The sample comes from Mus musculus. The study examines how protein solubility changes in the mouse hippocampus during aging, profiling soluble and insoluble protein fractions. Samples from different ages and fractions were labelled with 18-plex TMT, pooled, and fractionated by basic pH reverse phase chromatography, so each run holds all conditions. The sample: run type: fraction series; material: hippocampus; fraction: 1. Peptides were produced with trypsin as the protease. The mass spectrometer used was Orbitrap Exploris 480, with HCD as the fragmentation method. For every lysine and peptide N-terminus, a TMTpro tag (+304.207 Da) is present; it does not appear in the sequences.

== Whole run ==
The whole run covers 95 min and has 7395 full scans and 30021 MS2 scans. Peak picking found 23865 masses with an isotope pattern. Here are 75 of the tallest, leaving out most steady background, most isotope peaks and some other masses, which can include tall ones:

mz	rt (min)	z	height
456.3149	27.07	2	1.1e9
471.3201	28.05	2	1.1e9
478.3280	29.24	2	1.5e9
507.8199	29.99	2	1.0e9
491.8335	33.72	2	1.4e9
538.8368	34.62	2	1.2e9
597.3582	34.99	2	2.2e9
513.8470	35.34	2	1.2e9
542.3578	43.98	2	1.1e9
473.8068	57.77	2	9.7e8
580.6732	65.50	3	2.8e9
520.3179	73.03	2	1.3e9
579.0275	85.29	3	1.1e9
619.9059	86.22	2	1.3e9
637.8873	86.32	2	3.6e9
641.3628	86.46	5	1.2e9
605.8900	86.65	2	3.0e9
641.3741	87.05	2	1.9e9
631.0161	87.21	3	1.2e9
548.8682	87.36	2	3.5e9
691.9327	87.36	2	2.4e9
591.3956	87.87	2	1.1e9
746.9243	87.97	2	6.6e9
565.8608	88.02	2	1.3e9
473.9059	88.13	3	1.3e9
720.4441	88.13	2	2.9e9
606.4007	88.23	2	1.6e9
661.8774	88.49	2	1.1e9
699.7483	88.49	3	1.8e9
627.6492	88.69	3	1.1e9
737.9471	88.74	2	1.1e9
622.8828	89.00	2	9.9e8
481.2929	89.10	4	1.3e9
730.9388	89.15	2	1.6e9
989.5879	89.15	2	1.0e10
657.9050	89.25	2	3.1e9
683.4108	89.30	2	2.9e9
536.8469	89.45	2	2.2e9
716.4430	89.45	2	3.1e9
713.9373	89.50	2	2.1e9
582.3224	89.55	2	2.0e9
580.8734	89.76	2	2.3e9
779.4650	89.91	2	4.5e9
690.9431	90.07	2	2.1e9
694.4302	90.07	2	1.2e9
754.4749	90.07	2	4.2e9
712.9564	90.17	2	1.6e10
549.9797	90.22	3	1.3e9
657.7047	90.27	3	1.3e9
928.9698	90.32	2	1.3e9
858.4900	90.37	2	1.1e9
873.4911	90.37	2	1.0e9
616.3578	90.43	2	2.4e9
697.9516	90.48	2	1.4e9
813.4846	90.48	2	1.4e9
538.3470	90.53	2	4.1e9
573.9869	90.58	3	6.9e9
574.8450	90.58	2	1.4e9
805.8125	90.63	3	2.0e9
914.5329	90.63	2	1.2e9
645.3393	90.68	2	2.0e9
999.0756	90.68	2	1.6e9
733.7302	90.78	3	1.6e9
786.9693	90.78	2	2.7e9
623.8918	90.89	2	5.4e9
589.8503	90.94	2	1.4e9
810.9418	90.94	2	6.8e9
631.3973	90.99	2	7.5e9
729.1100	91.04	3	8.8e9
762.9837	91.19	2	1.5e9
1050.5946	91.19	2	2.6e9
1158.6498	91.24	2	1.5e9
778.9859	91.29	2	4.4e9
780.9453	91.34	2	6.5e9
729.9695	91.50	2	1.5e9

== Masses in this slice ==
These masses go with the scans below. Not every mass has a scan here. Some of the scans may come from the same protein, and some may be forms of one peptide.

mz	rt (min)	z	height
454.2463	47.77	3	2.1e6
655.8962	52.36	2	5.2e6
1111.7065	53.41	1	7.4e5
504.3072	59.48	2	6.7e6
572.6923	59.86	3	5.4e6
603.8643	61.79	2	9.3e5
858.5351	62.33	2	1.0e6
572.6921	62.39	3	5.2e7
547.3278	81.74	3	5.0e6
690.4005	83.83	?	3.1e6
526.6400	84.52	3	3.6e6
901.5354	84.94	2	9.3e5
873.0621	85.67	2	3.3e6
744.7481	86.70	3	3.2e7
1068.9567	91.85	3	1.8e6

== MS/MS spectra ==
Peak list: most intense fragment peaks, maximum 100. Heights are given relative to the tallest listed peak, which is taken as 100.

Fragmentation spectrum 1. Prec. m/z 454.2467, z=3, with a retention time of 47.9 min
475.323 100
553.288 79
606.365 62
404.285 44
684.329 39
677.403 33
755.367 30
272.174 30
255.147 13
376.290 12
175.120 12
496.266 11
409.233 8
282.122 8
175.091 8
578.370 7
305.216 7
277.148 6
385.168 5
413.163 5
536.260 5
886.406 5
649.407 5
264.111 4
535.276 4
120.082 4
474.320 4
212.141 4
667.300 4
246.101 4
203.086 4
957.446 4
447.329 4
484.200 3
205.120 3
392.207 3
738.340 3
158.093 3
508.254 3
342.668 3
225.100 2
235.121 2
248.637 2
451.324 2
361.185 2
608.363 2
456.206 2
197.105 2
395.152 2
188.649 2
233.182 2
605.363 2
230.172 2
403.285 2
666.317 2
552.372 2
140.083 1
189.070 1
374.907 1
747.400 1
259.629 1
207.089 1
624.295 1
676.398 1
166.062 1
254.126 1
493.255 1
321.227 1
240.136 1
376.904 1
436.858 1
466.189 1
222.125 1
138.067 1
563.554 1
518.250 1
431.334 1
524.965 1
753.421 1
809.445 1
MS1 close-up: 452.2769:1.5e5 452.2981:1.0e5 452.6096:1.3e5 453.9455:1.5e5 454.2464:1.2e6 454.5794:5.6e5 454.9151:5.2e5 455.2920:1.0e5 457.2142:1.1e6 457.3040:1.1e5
Ion assignments: 175.12 is y1 +R; 272.17 is y2 +P; 409.23 is y3 +H; 205.12 is y3^2; 496.27 is y4 +S; 248.64 is y4^2; 553.29 is y5 +G; 277.15 is y5^2; 684.33 is y6 +M; 342.67 is y6^2; 755.37 is y7 +A; 886.41 is y8 +M; 957.45 is y9 +A; 404.29 is b1 +V; 475.32 is b2 +A; 606.37 is b3 +M; 677.40 is b4 +A; 158.09 is y1-17; 255.15 is y2-17; 392.21 is y3-17; 535.28 is y5-18; 536.26 is y5-17; 666.32 is y6-18; 667.30 is y6-17; 738.34 is y7-17; 376.29 is a1; 447.33 is a2; 578.37 is a3; 649.41 is a4; 175.09 is int(AM-28); 189.07 is int(MG); 197.11 is int(SH-28); 203.09 is int(AM); 207.09 is int(SH-18); 225.10 is int(SH); 235.12 is int(HP); 264.11 is int(GSH-18); 282.12 is int(GSH); 413.16 is int(MGSH); 305.22 is tag ion
Top candidate: VAMAMGSHPR [99%]

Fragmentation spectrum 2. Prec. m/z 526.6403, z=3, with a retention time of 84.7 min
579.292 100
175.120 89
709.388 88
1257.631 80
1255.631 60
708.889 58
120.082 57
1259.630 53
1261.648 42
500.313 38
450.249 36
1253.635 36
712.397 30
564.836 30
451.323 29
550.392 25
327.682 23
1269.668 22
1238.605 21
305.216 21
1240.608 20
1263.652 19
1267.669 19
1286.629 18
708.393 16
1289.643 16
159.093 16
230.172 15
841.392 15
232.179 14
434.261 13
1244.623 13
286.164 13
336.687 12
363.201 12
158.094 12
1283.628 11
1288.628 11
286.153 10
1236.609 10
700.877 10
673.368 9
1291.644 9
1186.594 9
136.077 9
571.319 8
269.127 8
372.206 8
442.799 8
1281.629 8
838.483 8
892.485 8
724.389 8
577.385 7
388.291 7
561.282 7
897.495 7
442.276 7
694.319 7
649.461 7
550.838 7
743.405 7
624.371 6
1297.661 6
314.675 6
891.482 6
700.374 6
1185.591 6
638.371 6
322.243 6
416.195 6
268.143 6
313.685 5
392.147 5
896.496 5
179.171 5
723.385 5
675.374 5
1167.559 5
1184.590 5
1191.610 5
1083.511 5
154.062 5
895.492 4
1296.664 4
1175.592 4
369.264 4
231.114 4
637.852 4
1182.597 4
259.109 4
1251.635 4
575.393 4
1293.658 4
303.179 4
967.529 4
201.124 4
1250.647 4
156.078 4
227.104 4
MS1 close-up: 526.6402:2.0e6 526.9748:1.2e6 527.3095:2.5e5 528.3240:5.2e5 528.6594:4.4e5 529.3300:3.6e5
Ion assignments: 175.12 is y1 +R; 303.18 is y2 +Q; 450.25 is y3 +F; 579.29 is y4 +E; 694.32 is y5 +D; 841.39 is y6 +F; 369.26 is b1^2 +K; 442.80 is b2^2 +F; 500.31 is b3^2 +D; 564.84 is b4^2 +E; 638.37 is b5^2 +F; 158.09 is y1-17; 286.15 is y2-17; 561.28 is y4-18; 392.15 is int(FDE); 120.08 is immonium F; 305.22 is tag ion
Top candidate: KFDEFQR [99%]

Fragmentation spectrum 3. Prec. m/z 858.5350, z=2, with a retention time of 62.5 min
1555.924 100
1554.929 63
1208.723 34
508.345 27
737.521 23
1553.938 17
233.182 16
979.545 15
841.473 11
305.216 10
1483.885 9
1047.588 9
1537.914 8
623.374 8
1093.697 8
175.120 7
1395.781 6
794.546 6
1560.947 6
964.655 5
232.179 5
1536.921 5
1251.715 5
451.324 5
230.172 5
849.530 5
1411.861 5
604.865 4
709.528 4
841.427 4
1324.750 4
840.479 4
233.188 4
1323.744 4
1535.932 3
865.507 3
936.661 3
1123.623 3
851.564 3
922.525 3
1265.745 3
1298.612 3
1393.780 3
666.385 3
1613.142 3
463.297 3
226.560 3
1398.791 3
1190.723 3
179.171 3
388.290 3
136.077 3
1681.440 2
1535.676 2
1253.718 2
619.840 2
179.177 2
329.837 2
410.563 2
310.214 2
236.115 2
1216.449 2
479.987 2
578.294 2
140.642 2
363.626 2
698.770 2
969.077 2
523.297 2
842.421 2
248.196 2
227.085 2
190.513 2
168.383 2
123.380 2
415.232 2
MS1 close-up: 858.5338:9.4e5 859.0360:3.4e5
Ion assignments: 451.32 is y1 +K; 508.35 is y2 +G; 623.37 is y3 +D; 865.51 is y5 +LE; 922.53 is y6 +G; 979.55 is y7 +G; 737.52 is b1 +K; 794.55 is b2 +G; 851.56 is b3 +G; 964.66 is b4 +L; 1093.70 is b5 +E; 1208.72 is b6 +D; 604.87 is b6^2; 1265.75 is b7 +G; 1190.72 is b6-18; 709.53 is a1; 936.66 is a4; 849.53 is prec-18^2; 305.22 is tag ion
Top candidate: KGGLEDGK [99%]

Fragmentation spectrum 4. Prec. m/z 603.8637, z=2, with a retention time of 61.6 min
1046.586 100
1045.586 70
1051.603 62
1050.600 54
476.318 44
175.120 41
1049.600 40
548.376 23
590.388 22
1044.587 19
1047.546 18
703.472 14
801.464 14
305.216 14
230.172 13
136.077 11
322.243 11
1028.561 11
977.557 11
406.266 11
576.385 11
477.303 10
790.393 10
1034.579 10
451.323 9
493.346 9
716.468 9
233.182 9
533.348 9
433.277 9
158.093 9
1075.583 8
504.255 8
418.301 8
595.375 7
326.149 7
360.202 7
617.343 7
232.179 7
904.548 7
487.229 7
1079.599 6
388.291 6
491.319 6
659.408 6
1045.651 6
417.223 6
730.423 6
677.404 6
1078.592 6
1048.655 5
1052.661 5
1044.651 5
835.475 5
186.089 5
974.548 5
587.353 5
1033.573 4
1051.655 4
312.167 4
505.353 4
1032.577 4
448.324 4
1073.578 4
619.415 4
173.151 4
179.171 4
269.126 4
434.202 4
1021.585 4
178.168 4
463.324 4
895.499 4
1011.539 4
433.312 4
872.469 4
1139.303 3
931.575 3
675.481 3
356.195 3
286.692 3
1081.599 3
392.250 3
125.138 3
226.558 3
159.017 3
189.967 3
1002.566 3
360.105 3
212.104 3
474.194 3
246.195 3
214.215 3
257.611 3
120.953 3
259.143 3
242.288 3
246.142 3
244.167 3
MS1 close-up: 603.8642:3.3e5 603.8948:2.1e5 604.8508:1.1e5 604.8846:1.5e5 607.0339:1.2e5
Ion assignments: 175.12 is y1 +R; 360.20 is y3 +GQ; 417.22 is y4 +G; 504.26 is y5 +S; 617.34 is y6 +L; 730.42 is y7 +L; 801.46 is y8 +A; 406.27 is b1 +T; 477.30 is b2 +A; 590.39 is b3 +L; 703.47 is b4 +L; 904.55 is b7 +SGG; 158.09 is y1-17; 487.23 is y5-17; 675.48 is a4; 305.22 is tag ion
Top candidate: TALLSGGQR [99%]

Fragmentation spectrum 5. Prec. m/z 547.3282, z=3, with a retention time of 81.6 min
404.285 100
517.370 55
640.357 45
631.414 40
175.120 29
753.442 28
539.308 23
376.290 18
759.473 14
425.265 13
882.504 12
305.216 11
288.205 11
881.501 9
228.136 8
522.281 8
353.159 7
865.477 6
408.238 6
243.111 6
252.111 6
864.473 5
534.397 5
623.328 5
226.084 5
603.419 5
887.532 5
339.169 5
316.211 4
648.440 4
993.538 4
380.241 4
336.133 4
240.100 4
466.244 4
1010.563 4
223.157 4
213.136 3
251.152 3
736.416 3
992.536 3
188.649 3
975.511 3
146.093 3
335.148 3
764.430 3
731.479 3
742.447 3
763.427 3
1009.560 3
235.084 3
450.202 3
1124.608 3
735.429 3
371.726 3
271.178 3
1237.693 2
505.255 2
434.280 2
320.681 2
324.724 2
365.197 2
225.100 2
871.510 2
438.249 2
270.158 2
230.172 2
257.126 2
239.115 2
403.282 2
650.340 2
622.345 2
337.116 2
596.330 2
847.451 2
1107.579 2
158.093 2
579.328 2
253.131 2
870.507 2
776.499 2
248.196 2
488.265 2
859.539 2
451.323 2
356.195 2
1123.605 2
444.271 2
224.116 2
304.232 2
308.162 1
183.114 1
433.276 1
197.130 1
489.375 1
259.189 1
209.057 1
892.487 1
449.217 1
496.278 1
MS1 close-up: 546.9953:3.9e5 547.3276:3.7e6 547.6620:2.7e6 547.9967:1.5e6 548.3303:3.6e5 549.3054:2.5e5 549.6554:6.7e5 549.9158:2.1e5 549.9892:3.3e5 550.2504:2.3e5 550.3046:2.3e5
Ion assignments: 175.12 is y1 +R; 288.21 is y2 +I; 425.27 is y3 +H; 213.14 is y3^2; 539.31 is y4 +N; 270.16 is y4^2; 640.36 is y5 +T; 320.68 is y5^2; 753.44 is y6 +L; 881.50 is y7 +Q; 1009.56 is y8 +Q; 1123.61 is y9 +N; 404.29 is b1 +V; 517.37 is b2 +L; 631.41 is b3 +N; 759.47 is b4 +Q; 887.53 is b5 +Q; 158.09 is y1-17; 271.18 is y2-17; 408.24 is y3-17; 522.28 is y4-17; 622.35 is y5-18; 623.33 is y5-17; 735.43 is y6-18; 736.42 is y6-17; 864.47 is y7-17; 992.54 is y8-17; 496.28 is y8-18^2; 742.45 is b4-17; 870.51 is b5-17; 376.29 is a1; 489.38 is a2; 603.42 is a3; 731.48 is a4; 859.54 is a5; 223.16 is int(HI-28); 224.12 is int(NH-28); 228.14 is int(LN); 243.11 is int(NQ); 251.15 is int(HI); 252.11 is int(NH); 257.13 is int(QQ); 335.15 is int(TNH-18); 353.16 is int(TNH); 356.20 is int(LNQ); 365.20 is int(NHI); 466.24 is int(LTNH); 305.22 is tag ion
Top candidate: VLNQQLTNHIR [99%]

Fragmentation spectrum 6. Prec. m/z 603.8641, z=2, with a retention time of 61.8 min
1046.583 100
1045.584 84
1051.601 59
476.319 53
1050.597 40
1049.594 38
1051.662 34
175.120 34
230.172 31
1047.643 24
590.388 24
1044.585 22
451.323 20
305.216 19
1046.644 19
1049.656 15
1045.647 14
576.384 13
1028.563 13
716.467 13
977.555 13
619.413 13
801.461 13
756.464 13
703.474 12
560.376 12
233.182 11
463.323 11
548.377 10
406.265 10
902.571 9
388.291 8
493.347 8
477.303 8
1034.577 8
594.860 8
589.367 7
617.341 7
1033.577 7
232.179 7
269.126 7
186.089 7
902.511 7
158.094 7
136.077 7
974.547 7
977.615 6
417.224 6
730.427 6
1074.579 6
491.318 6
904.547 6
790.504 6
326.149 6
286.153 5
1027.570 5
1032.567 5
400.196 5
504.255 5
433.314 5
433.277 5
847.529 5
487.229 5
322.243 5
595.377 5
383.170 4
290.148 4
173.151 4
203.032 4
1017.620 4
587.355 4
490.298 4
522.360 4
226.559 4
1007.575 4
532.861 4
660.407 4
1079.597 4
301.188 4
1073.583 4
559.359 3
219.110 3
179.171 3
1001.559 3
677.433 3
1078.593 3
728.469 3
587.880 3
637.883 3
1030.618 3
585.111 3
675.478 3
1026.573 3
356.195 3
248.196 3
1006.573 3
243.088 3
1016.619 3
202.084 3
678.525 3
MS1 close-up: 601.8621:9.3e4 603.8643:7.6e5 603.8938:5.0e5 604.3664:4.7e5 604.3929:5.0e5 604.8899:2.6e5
Same precursor as scan 4 and at about the same time. The peaks in common include that scan's b4, b7, y1, y4, y5, y6, y7 and y8.
Ion assignments: 175.12 is y1 +R; 417.22 is y4 +GGQ; 504.26 is y5 +S; 617.34 is y6 +L; 730.43 is y7 +L; 801.46 is y8 +A; 406.27 is b1 +T; 477.30 is b2 +A; 590.39 is b3 +L; 703.47 is b4 +L; 790.50 is b5 +S; 847.53 is b6 +G; 904.55 is b7 +G; 158.09 is y1-17; 286.15 is y2-17; 400.20 is y4-17; 487.23 is y5-17; 675.48 is a4; 594.86 is prec-18^2; 305.22 is tag ion
Top candidate: TALLSGGQR [99%]

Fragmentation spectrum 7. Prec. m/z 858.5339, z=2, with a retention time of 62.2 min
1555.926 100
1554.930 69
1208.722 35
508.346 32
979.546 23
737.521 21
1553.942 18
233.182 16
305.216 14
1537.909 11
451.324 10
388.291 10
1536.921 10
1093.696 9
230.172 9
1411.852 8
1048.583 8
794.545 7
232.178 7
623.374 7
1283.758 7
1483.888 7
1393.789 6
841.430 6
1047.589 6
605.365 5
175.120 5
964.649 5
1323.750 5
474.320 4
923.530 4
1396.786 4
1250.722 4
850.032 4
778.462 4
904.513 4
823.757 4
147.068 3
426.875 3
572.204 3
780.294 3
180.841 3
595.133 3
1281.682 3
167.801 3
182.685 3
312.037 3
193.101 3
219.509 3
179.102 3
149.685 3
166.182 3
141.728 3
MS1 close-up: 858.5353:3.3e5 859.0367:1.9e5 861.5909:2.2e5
Same precursor as scan 3 and at about the same time. Shared peaks include scan 3's b2, b4, b5, b6, y1, y2, y3 and y7.
Ion assignments: 451.32 is y1 +K; 508.35 is y2 +G; 623.37 is y3 +D; 979.55 is y7; 737.52 is b1 +K; 794.55 is b2 +G; 964.65 is b4 +GL; 1093.70 is b5 +E; 1208.72 is b6 +D; 605.37 is y3-18; 904.51 is y6-18; 474.32 is b4-17^2; 305.22 is tag ion
Top candidate: KGGLEDGK [98%]

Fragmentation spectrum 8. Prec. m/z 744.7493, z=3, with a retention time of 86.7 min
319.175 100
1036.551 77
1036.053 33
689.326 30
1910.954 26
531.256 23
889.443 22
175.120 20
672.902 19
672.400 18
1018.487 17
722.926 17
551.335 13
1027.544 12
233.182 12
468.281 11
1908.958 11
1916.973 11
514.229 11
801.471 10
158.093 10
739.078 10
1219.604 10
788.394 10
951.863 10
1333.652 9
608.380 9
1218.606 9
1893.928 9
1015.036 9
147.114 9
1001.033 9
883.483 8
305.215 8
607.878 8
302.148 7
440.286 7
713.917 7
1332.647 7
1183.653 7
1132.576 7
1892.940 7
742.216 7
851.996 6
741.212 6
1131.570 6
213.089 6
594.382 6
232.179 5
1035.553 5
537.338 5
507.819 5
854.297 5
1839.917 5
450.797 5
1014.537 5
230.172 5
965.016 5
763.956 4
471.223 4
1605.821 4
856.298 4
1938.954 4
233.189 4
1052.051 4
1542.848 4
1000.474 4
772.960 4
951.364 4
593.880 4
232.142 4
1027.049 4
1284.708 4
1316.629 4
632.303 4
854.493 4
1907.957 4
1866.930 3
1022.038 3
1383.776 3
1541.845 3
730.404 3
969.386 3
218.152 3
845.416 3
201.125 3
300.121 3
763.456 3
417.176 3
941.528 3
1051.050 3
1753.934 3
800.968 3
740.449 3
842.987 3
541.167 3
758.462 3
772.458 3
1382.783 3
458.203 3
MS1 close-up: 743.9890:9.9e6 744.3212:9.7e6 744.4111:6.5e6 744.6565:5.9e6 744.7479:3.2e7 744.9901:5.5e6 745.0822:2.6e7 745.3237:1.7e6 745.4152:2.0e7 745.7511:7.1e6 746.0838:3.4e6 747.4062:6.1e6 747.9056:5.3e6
Ion assignments: 175.12 is y1 +R; 232.14 is y2 +G; 319.18 is y3 +S; 531.26 is y5 +PD; 632.30 is y6 +T; 689.33 is y7 +G; 788.39 is y8 +V; 889.44 is y9 +T; 1018.49 is y10 +E; 1131.57 is y11 +L; 1218.61 is y12 +S; 1332.65 is y13 +N; 468.28 is b1 +Y; 450.80 is b2^2 +K; 507.82 is b3^2 +N; 551.34 is b4^2 +S; 607.88 is b5^2 +L; 672.40 is b6^2 +E; 722.93 is b7^2 +T; 772.46 is b8^2 +V; 800.97 is b9^2 +G; 158.09 is y1-17; 302.15 is y3-17; 417.18 is y4-17; 514.23 is y5-17; 1000.47 is y10-18; 713.92 is b7-18^2; 763.46 is b8-18^2; 842.99 is b10-17^2; 440.29 is a1; 739.08 is prec-17^3; 201.13 is int(SL); 213.09 is int(PD); 300.12 is int(PDS); 305.22 is tag ion; 608.38 is b5^2 isotope; 672.90 is b6^2 isotope; 763.96 is b8-18^2 isotope; 772.96 is b8^2 isotope; 1132.58 is y11 isotope; 1219.60 is y12 isotope; 1333.65 is y13 isotope
Top candidate: YKNSLETVGTPDSGR [99%]

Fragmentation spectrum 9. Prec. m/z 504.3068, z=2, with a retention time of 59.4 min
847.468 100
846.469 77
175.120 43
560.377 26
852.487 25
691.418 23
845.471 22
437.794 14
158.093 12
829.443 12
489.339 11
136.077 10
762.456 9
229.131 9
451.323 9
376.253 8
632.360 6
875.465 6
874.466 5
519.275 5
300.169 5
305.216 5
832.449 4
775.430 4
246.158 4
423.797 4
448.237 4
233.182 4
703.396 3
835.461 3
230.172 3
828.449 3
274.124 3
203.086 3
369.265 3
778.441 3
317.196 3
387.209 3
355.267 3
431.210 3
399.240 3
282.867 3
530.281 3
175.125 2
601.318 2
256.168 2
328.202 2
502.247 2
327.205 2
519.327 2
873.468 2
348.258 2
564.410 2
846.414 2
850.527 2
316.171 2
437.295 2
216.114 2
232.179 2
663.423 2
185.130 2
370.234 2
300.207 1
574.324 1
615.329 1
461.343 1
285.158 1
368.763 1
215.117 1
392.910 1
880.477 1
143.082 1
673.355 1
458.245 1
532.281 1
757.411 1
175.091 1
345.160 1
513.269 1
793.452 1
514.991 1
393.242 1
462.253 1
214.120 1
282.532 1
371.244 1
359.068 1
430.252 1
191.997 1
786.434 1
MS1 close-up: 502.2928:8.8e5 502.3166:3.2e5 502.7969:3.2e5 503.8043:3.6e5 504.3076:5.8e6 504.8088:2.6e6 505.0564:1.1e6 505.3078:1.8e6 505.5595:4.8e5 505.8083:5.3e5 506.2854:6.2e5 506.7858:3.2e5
Ion assignments: 175.12 is y1 +R; 246.16 is y2 +A; 317.20 is y3 +A; 448.24 is y4 +M; 519.28 is y5 +A; 632.36 is y6 +L; 376.25 is b1 +A; 489.34 is b2 +L; 560.38 is b3 +A; 691.42 is b4 +M; 762.46 is b5 +A; 158.09 is y1-17; 229.13 is y2-17; 300.17 is y3-17; 431.21 is y4-17; 502.25 is y5-17; 615.33 is y6-17; 348.26 is a1; 461.34 is a2; 663.42 is a4; 274.12 is int(AMA); 316.17 is int(LAM); 345.16 is int(AMAA); 387.21 is int(LAMA); 305.22 is tag ion
Top candidate: ALAMAAR [99%]

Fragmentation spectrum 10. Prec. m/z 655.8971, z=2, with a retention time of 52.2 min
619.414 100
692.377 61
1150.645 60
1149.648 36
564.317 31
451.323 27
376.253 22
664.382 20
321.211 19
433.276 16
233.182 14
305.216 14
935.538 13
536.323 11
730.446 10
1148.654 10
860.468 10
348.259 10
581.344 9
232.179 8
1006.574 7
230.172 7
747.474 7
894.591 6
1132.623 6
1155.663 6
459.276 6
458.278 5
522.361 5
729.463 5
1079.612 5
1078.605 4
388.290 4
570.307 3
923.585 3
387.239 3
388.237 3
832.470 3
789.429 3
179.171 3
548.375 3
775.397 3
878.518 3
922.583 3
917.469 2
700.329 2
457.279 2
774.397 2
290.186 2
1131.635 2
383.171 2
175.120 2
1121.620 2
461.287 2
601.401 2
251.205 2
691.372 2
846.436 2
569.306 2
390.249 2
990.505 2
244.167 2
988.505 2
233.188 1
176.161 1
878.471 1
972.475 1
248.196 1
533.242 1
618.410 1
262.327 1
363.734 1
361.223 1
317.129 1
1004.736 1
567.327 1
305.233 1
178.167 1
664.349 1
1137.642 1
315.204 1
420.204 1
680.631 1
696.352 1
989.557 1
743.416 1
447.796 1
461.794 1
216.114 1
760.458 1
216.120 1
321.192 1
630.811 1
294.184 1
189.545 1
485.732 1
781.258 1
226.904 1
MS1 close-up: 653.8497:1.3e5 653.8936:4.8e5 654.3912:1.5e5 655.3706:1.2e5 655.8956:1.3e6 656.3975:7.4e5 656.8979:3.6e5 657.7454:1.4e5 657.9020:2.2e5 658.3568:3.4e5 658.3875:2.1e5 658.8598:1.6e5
Ion assignments: 451.32 is y1 +K; 522.36 is y2 +A; 619.41 is y3 +P; 747.47 is y4 +Q; 878.52 is y5 +M; 935.54 is y6 +G; 376.25 is b1 +A; 433.28 is b2 +G; 564.32 is b3 +M; 692.38 is b4 +Q; 789.43 is b5 +P; 860.47 is b6 +A; 601.40 is y3-18; 729.46 is y4-18; 730.45 is y4-17; 348.26 is a1; 536.32 is a3; 664.38 is a4; 832.47 is a6; 317.13 is int(GMQ); 305.22 is tag ion
Top candidate: AGMQPAK [99%]

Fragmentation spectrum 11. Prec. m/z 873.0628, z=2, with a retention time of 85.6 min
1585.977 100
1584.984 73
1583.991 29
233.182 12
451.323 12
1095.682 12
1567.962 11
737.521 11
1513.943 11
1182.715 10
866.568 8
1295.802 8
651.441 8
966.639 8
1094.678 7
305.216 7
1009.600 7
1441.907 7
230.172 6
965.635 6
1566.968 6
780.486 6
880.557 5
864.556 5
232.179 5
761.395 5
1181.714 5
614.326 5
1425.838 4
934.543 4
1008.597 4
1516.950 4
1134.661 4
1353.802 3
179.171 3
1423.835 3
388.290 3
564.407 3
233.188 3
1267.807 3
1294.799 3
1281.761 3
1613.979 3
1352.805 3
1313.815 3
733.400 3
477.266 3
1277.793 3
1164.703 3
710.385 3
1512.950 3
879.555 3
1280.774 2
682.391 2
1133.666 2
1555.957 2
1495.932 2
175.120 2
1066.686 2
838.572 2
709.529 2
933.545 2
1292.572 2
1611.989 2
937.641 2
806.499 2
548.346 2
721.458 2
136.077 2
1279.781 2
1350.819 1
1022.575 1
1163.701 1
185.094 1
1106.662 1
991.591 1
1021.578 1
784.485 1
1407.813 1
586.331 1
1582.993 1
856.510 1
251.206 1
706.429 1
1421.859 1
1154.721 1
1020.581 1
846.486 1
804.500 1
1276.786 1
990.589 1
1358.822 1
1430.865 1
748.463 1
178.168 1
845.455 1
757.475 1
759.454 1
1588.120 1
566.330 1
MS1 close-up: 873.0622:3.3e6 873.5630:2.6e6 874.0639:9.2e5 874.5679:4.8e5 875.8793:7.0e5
Ion assignments: 451.32 is y1 +K; 564.41 is y2 +L; 651.44 is y3 +S; 780.49 is y4 +E; 879.56 is y5 +V; 1008.60 is y6 +E; 737.52 is b1 +K; 866.57 is b2 +E; 965.64 is b3 +V; 1094.68 is b4 +E; 1181.71 is b5 +S; 1294.80 is b6 +L; 990.59 is y6-18; 1163.70 is b5-18; 1276.79 is b6-18; 709.53 is a1; 838.57 is a2; 937.64 is a3; 1066.69 is a4; 305.22 is tag ion
Top candidate: KEVESLK [99%]

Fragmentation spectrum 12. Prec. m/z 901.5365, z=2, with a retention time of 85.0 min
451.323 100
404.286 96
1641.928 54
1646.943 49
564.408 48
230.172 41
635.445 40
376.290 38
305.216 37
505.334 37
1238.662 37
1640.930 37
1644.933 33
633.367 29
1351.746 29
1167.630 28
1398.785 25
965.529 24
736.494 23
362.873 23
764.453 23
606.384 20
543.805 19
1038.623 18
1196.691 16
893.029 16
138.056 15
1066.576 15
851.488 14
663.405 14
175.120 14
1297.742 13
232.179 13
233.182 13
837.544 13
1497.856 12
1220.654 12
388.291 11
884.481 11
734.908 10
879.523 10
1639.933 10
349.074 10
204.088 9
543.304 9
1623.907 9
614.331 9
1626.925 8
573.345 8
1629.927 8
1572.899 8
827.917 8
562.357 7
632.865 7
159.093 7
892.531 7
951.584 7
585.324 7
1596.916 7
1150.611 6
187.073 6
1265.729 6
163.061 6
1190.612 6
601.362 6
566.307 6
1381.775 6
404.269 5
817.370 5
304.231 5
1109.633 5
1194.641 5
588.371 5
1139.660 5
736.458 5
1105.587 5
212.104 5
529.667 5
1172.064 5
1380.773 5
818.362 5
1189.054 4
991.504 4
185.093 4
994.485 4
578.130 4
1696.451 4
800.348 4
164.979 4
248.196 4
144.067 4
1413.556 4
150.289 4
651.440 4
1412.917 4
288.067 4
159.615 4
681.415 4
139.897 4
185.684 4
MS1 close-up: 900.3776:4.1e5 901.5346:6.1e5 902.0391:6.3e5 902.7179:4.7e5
Ion assignments: 451.32 is y1 +K; 564.41 is y2 +I; 635.45 is y3 +A; 736.49 is y4 +T; 837.54 is y5 +T; 951.58 is y6 +N; 1038.62 is y7 +S; 1139.66 is y8 +T; 1196.69 is y9 +G; 1297.74 is y10 +T; 1398.79 is y11 +T; 404.29 is b1 +V; 505.33 is b2 +T; 606.38 is b3 +T; 663.41 is b4 +G; 764.45 is b5 +T; 851.49 is b6 +S; 965.53 is b7 +N; 1066.58 is b8 +T; 1167.63 is b9 +T; 1238.66 is b10 +A; 1351.75 is b11 +I; 1380.77 is y11-18; 588.37 is b3-18; 1220.65 is b10-18; 376.29 is a1; 736.46 is a5; 892.53 is prec-18^2; 893.03 is prec-17^2; 305.22 is tag ion; 1381.78 is y11-18 isotope
Top candidate: VTTGTSNTTAIK [99%]

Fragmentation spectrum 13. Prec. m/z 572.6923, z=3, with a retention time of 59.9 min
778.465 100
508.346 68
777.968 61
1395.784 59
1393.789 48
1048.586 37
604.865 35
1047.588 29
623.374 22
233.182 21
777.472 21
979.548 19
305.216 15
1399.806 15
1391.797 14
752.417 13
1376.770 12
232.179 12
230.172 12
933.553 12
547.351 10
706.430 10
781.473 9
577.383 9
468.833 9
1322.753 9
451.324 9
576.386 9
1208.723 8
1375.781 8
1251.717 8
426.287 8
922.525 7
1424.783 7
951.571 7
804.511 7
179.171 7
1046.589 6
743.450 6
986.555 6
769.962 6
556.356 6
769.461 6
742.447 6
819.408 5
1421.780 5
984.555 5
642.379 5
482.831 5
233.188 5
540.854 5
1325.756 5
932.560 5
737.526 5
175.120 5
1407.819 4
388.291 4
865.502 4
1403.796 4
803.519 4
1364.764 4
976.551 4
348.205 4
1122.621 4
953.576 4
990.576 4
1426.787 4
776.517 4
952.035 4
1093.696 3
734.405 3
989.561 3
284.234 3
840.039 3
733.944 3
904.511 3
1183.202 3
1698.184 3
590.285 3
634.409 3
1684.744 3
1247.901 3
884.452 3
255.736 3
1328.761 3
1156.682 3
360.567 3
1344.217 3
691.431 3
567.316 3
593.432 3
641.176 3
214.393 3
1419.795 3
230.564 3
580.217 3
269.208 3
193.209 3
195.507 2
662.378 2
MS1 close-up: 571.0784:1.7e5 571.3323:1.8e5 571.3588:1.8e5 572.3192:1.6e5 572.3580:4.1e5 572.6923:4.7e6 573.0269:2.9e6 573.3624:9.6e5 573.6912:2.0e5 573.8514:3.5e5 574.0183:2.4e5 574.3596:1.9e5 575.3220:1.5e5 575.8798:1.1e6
The same neutral mass as scan 3, at another charge, but 3 min earlier. Shared peaks include that scan's b6, b6^2, y1, y2, y3, y5, y6 and y7.
Ion assignments: 451.32 is y1 +K; 508.35 is y2 +G; 623.37 is y3 +D; 752.42 is y4 +E; 865.50 is y5 +L; 922.53 is y6 +G; 979.55 is y7 +G; 737.53 is b1 +K; 426.29 is b3^2 +GG; 482.83 is b4^2 +L; 1093.70 is b5 +E; 547.35 is b5^2; 1208.72 is b6 +D; 604.87 is b6^2; 734.41 is y4-18; 904.51 is y6-18; 305.22 is tag ion
Top candidate: KGGLEDGK [99%]

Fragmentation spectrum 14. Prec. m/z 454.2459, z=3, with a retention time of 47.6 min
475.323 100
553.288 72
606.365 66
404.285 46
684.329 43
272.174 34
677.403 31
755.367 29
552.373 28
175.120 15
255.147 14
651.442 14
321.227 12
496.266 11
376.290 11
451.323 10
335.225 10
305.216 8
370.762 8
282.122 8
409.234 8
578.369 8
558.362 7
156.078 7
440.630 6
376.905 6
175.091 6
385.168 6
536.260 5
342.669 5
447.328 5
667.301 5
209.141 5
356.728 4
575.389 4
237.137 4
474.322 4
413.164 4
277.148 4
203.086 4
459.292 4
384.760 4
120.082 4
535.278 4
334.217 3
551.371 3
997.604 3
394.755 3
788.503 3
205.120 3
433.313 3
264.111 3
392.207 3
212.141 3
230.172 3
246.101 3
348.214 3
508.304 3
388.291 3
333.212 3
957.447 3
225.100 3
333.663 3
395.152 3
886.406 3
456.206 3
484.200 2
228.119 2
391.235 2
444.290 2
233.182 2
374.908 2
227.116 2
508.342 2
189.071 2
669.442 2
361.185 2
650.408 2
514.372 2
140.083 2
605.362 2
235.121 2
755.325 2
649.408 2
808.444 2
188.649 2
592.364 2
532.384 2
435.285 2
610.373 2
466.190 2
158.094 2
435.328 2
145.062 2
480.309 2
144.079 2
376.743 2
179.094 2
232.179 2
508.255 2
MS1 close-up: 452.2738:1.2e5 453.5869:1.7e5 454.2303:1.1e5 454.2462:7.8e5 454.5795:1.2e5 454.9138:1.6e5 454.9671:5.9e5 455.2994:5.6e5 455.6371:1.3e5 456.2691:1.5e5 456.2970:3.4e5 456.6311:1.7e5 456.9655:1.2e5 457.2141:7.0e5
The same precursor as scan 1 and at about the same time. The peaks in common include that scan's y4, y5, y5^2, y6, y6^2, y7, y8 and y9.
Ion assignments: 175.12 is y1 +R; 272.17 is y2 +P; 409.23 is y3 +H; 205.12 is y3^2; 496.27 is y4 +S; 553.29 is y5 +G; 277.15 is y5^2; 684.33 is y6 +M; 342.67 is y6^2; 755.37 is y7 +A; 886.41 is y8 +M; 957.45 is y9 +A; 404.29 is b1 +V; 475.32 is b2 +A; 606.37 is b3 +M; 677.40 is b4 +A; 808.44 is b5 +M; 158.09 is y1-17; 255.15 is y2-17; 392.21 is y3-17; 535.28 is y5-18; 536.26 is y5-17; 667.30 is y6-17; 333.66 is y6-18^2; 376.29 is a1; 447.33 is a2; 578.37 is a3; 649.41 is a4; 145.06 is int(GS); 175.09 is int(AM-28); 189.07 is int(MG); 203.09 is int(AM); 225.10 is int(SH); 235.12 is int(HP); 264.11 is int(GSH-18); 282.12 is int(GSH); 413.16 is int(MGSH); 305.22 is tag ion
Top candidate: VAMAMGSHPR [99%]

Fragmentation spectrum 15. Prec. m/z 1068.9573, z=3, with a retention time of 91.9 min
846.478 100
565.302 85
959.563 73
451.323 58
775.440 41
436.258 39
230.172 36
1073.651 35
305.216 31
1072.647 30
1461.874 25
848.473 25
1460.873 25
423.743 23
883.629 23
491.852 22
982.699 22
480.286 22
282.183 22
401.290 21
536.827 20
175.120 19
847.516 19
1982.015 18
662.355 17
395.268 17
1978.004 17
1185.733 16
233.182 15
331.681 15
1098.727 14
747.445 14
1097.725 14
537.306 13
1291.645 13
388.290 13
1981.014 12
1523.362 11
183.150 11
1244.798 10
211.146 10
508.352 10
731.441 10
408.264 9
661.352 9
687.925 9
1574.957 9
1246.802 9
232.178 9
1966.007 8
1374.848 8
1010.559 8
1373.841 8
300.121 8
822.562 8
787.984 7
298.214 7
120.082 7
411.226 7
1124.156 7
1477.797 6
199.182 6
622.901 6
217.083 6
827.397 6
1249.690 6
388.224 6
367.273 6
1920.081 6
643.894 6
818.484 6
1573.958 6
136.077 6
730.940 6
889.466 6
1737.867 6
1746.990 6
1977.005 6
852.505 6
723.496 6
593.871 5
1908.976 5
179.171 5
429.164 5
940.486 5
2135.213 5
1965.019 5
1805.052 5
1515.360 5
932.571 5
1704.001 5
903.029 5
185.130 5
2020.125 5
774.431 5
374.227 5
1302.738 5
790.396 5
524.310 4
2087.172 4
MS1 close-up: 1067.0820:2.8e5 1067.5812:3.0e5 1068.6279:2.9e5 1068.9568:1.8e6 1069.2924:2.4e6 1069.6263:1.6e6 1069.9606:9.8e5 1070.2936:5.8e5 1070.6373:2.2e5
Ion assignments: 451.32 is y1 +K; 883.63 is y2 +K; 982.70 is y3 +V; 491.85 is y3^2; 1097.73 is y4 +D; 1244.80 is y5 +F; 622.90 is y5^2; 1373.84 is y6 +E; 1460.87 is y7 +S; 730.94 is y7^2; 1573.96 is y8 +I; 2020.13 is y12; 1010.56 is y12^2; 436.26 is b1 +M; 565.30 is b2 +E; 662.36 is b3 +P; 775.44 is b4 +I; 846.48 is b5 +A; 959.56 is b6 +I; 1072.65 is b7 +I; 1185.73 is b8 +I; 408.26 is a1; 537.31 is a2; 747.45 is a4; 818.48 is a5; 183.15 is int(PI-28); 185.13 is int(IA); 211.15 is int(PI); 217.08 is int(TD); 282.18 is int(PIA); 298.21 is int(IAI); 395.27 is int(PIAI); 411.23 is int(EPIA); 508.35 is int(PIAII); 120.08 is immonium F; 305.22 is tag ion; 731.44 is y7^2 isotope; 1073.65 is b7 isotope; 1098.73 is y4 isotope; 1374.85 is y6 isotope; 1461.87 is y7 isotope; 1574.96 is y8 isotope
Top candidate: MEPIAIIITDTEISEFDVKK [99%]

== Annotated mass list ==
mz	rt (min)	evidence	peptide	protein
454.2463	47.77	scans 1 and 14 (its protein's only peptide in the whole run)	VAMAMGSHPR	Kif3c (rests on one peptide)
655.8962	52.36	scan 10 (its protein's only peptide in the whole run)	AGMQPAK	Znf365 (rests on one peptide)
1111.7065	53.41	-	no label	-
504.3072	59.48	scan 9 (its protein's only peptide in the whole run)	ALAMAAR	Myh14 (rests on one peptide)
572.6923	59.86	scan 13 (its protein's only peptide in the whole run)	KGGLEDGK	Dlgap4 (rests on one peptide)
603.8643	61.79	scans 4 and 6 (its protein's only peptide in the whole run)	TALLSGGQR	Abcg4 (rests on one peptide)
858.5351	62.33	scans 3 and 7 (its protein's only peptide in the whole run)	KGGLEDGK	Dlgap4 (rests on one peptide)
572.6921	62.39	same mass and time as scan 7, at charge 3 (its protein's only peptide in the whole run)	KGGLEDGK	Dlgap4 (rests on one peptide)
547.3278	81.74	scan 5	VLNQQLTNHIR	Dnm1 (or a close relative)
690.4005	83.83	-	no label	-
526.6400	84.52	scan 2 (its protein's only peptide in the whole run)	KFDEFQR	Spta1 (rests on one peptide)
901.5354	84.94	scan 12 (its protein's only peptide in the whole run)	VTTGTSNTTAIK	Rbbp5 (rests on one peptide)
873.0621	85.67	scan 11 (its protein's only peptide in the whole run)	KEVESLK	Snx16 (or a close relative) (rests on one peptide)
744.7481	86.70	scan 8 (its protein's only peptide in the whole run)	YKNSLETVGTPDSGR	Syt7 (rests on one peptide)
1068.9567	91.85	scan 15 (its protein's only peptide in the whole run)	MEPIAIIITDTEISEFDVKK	Akap5 (rests on one peptide)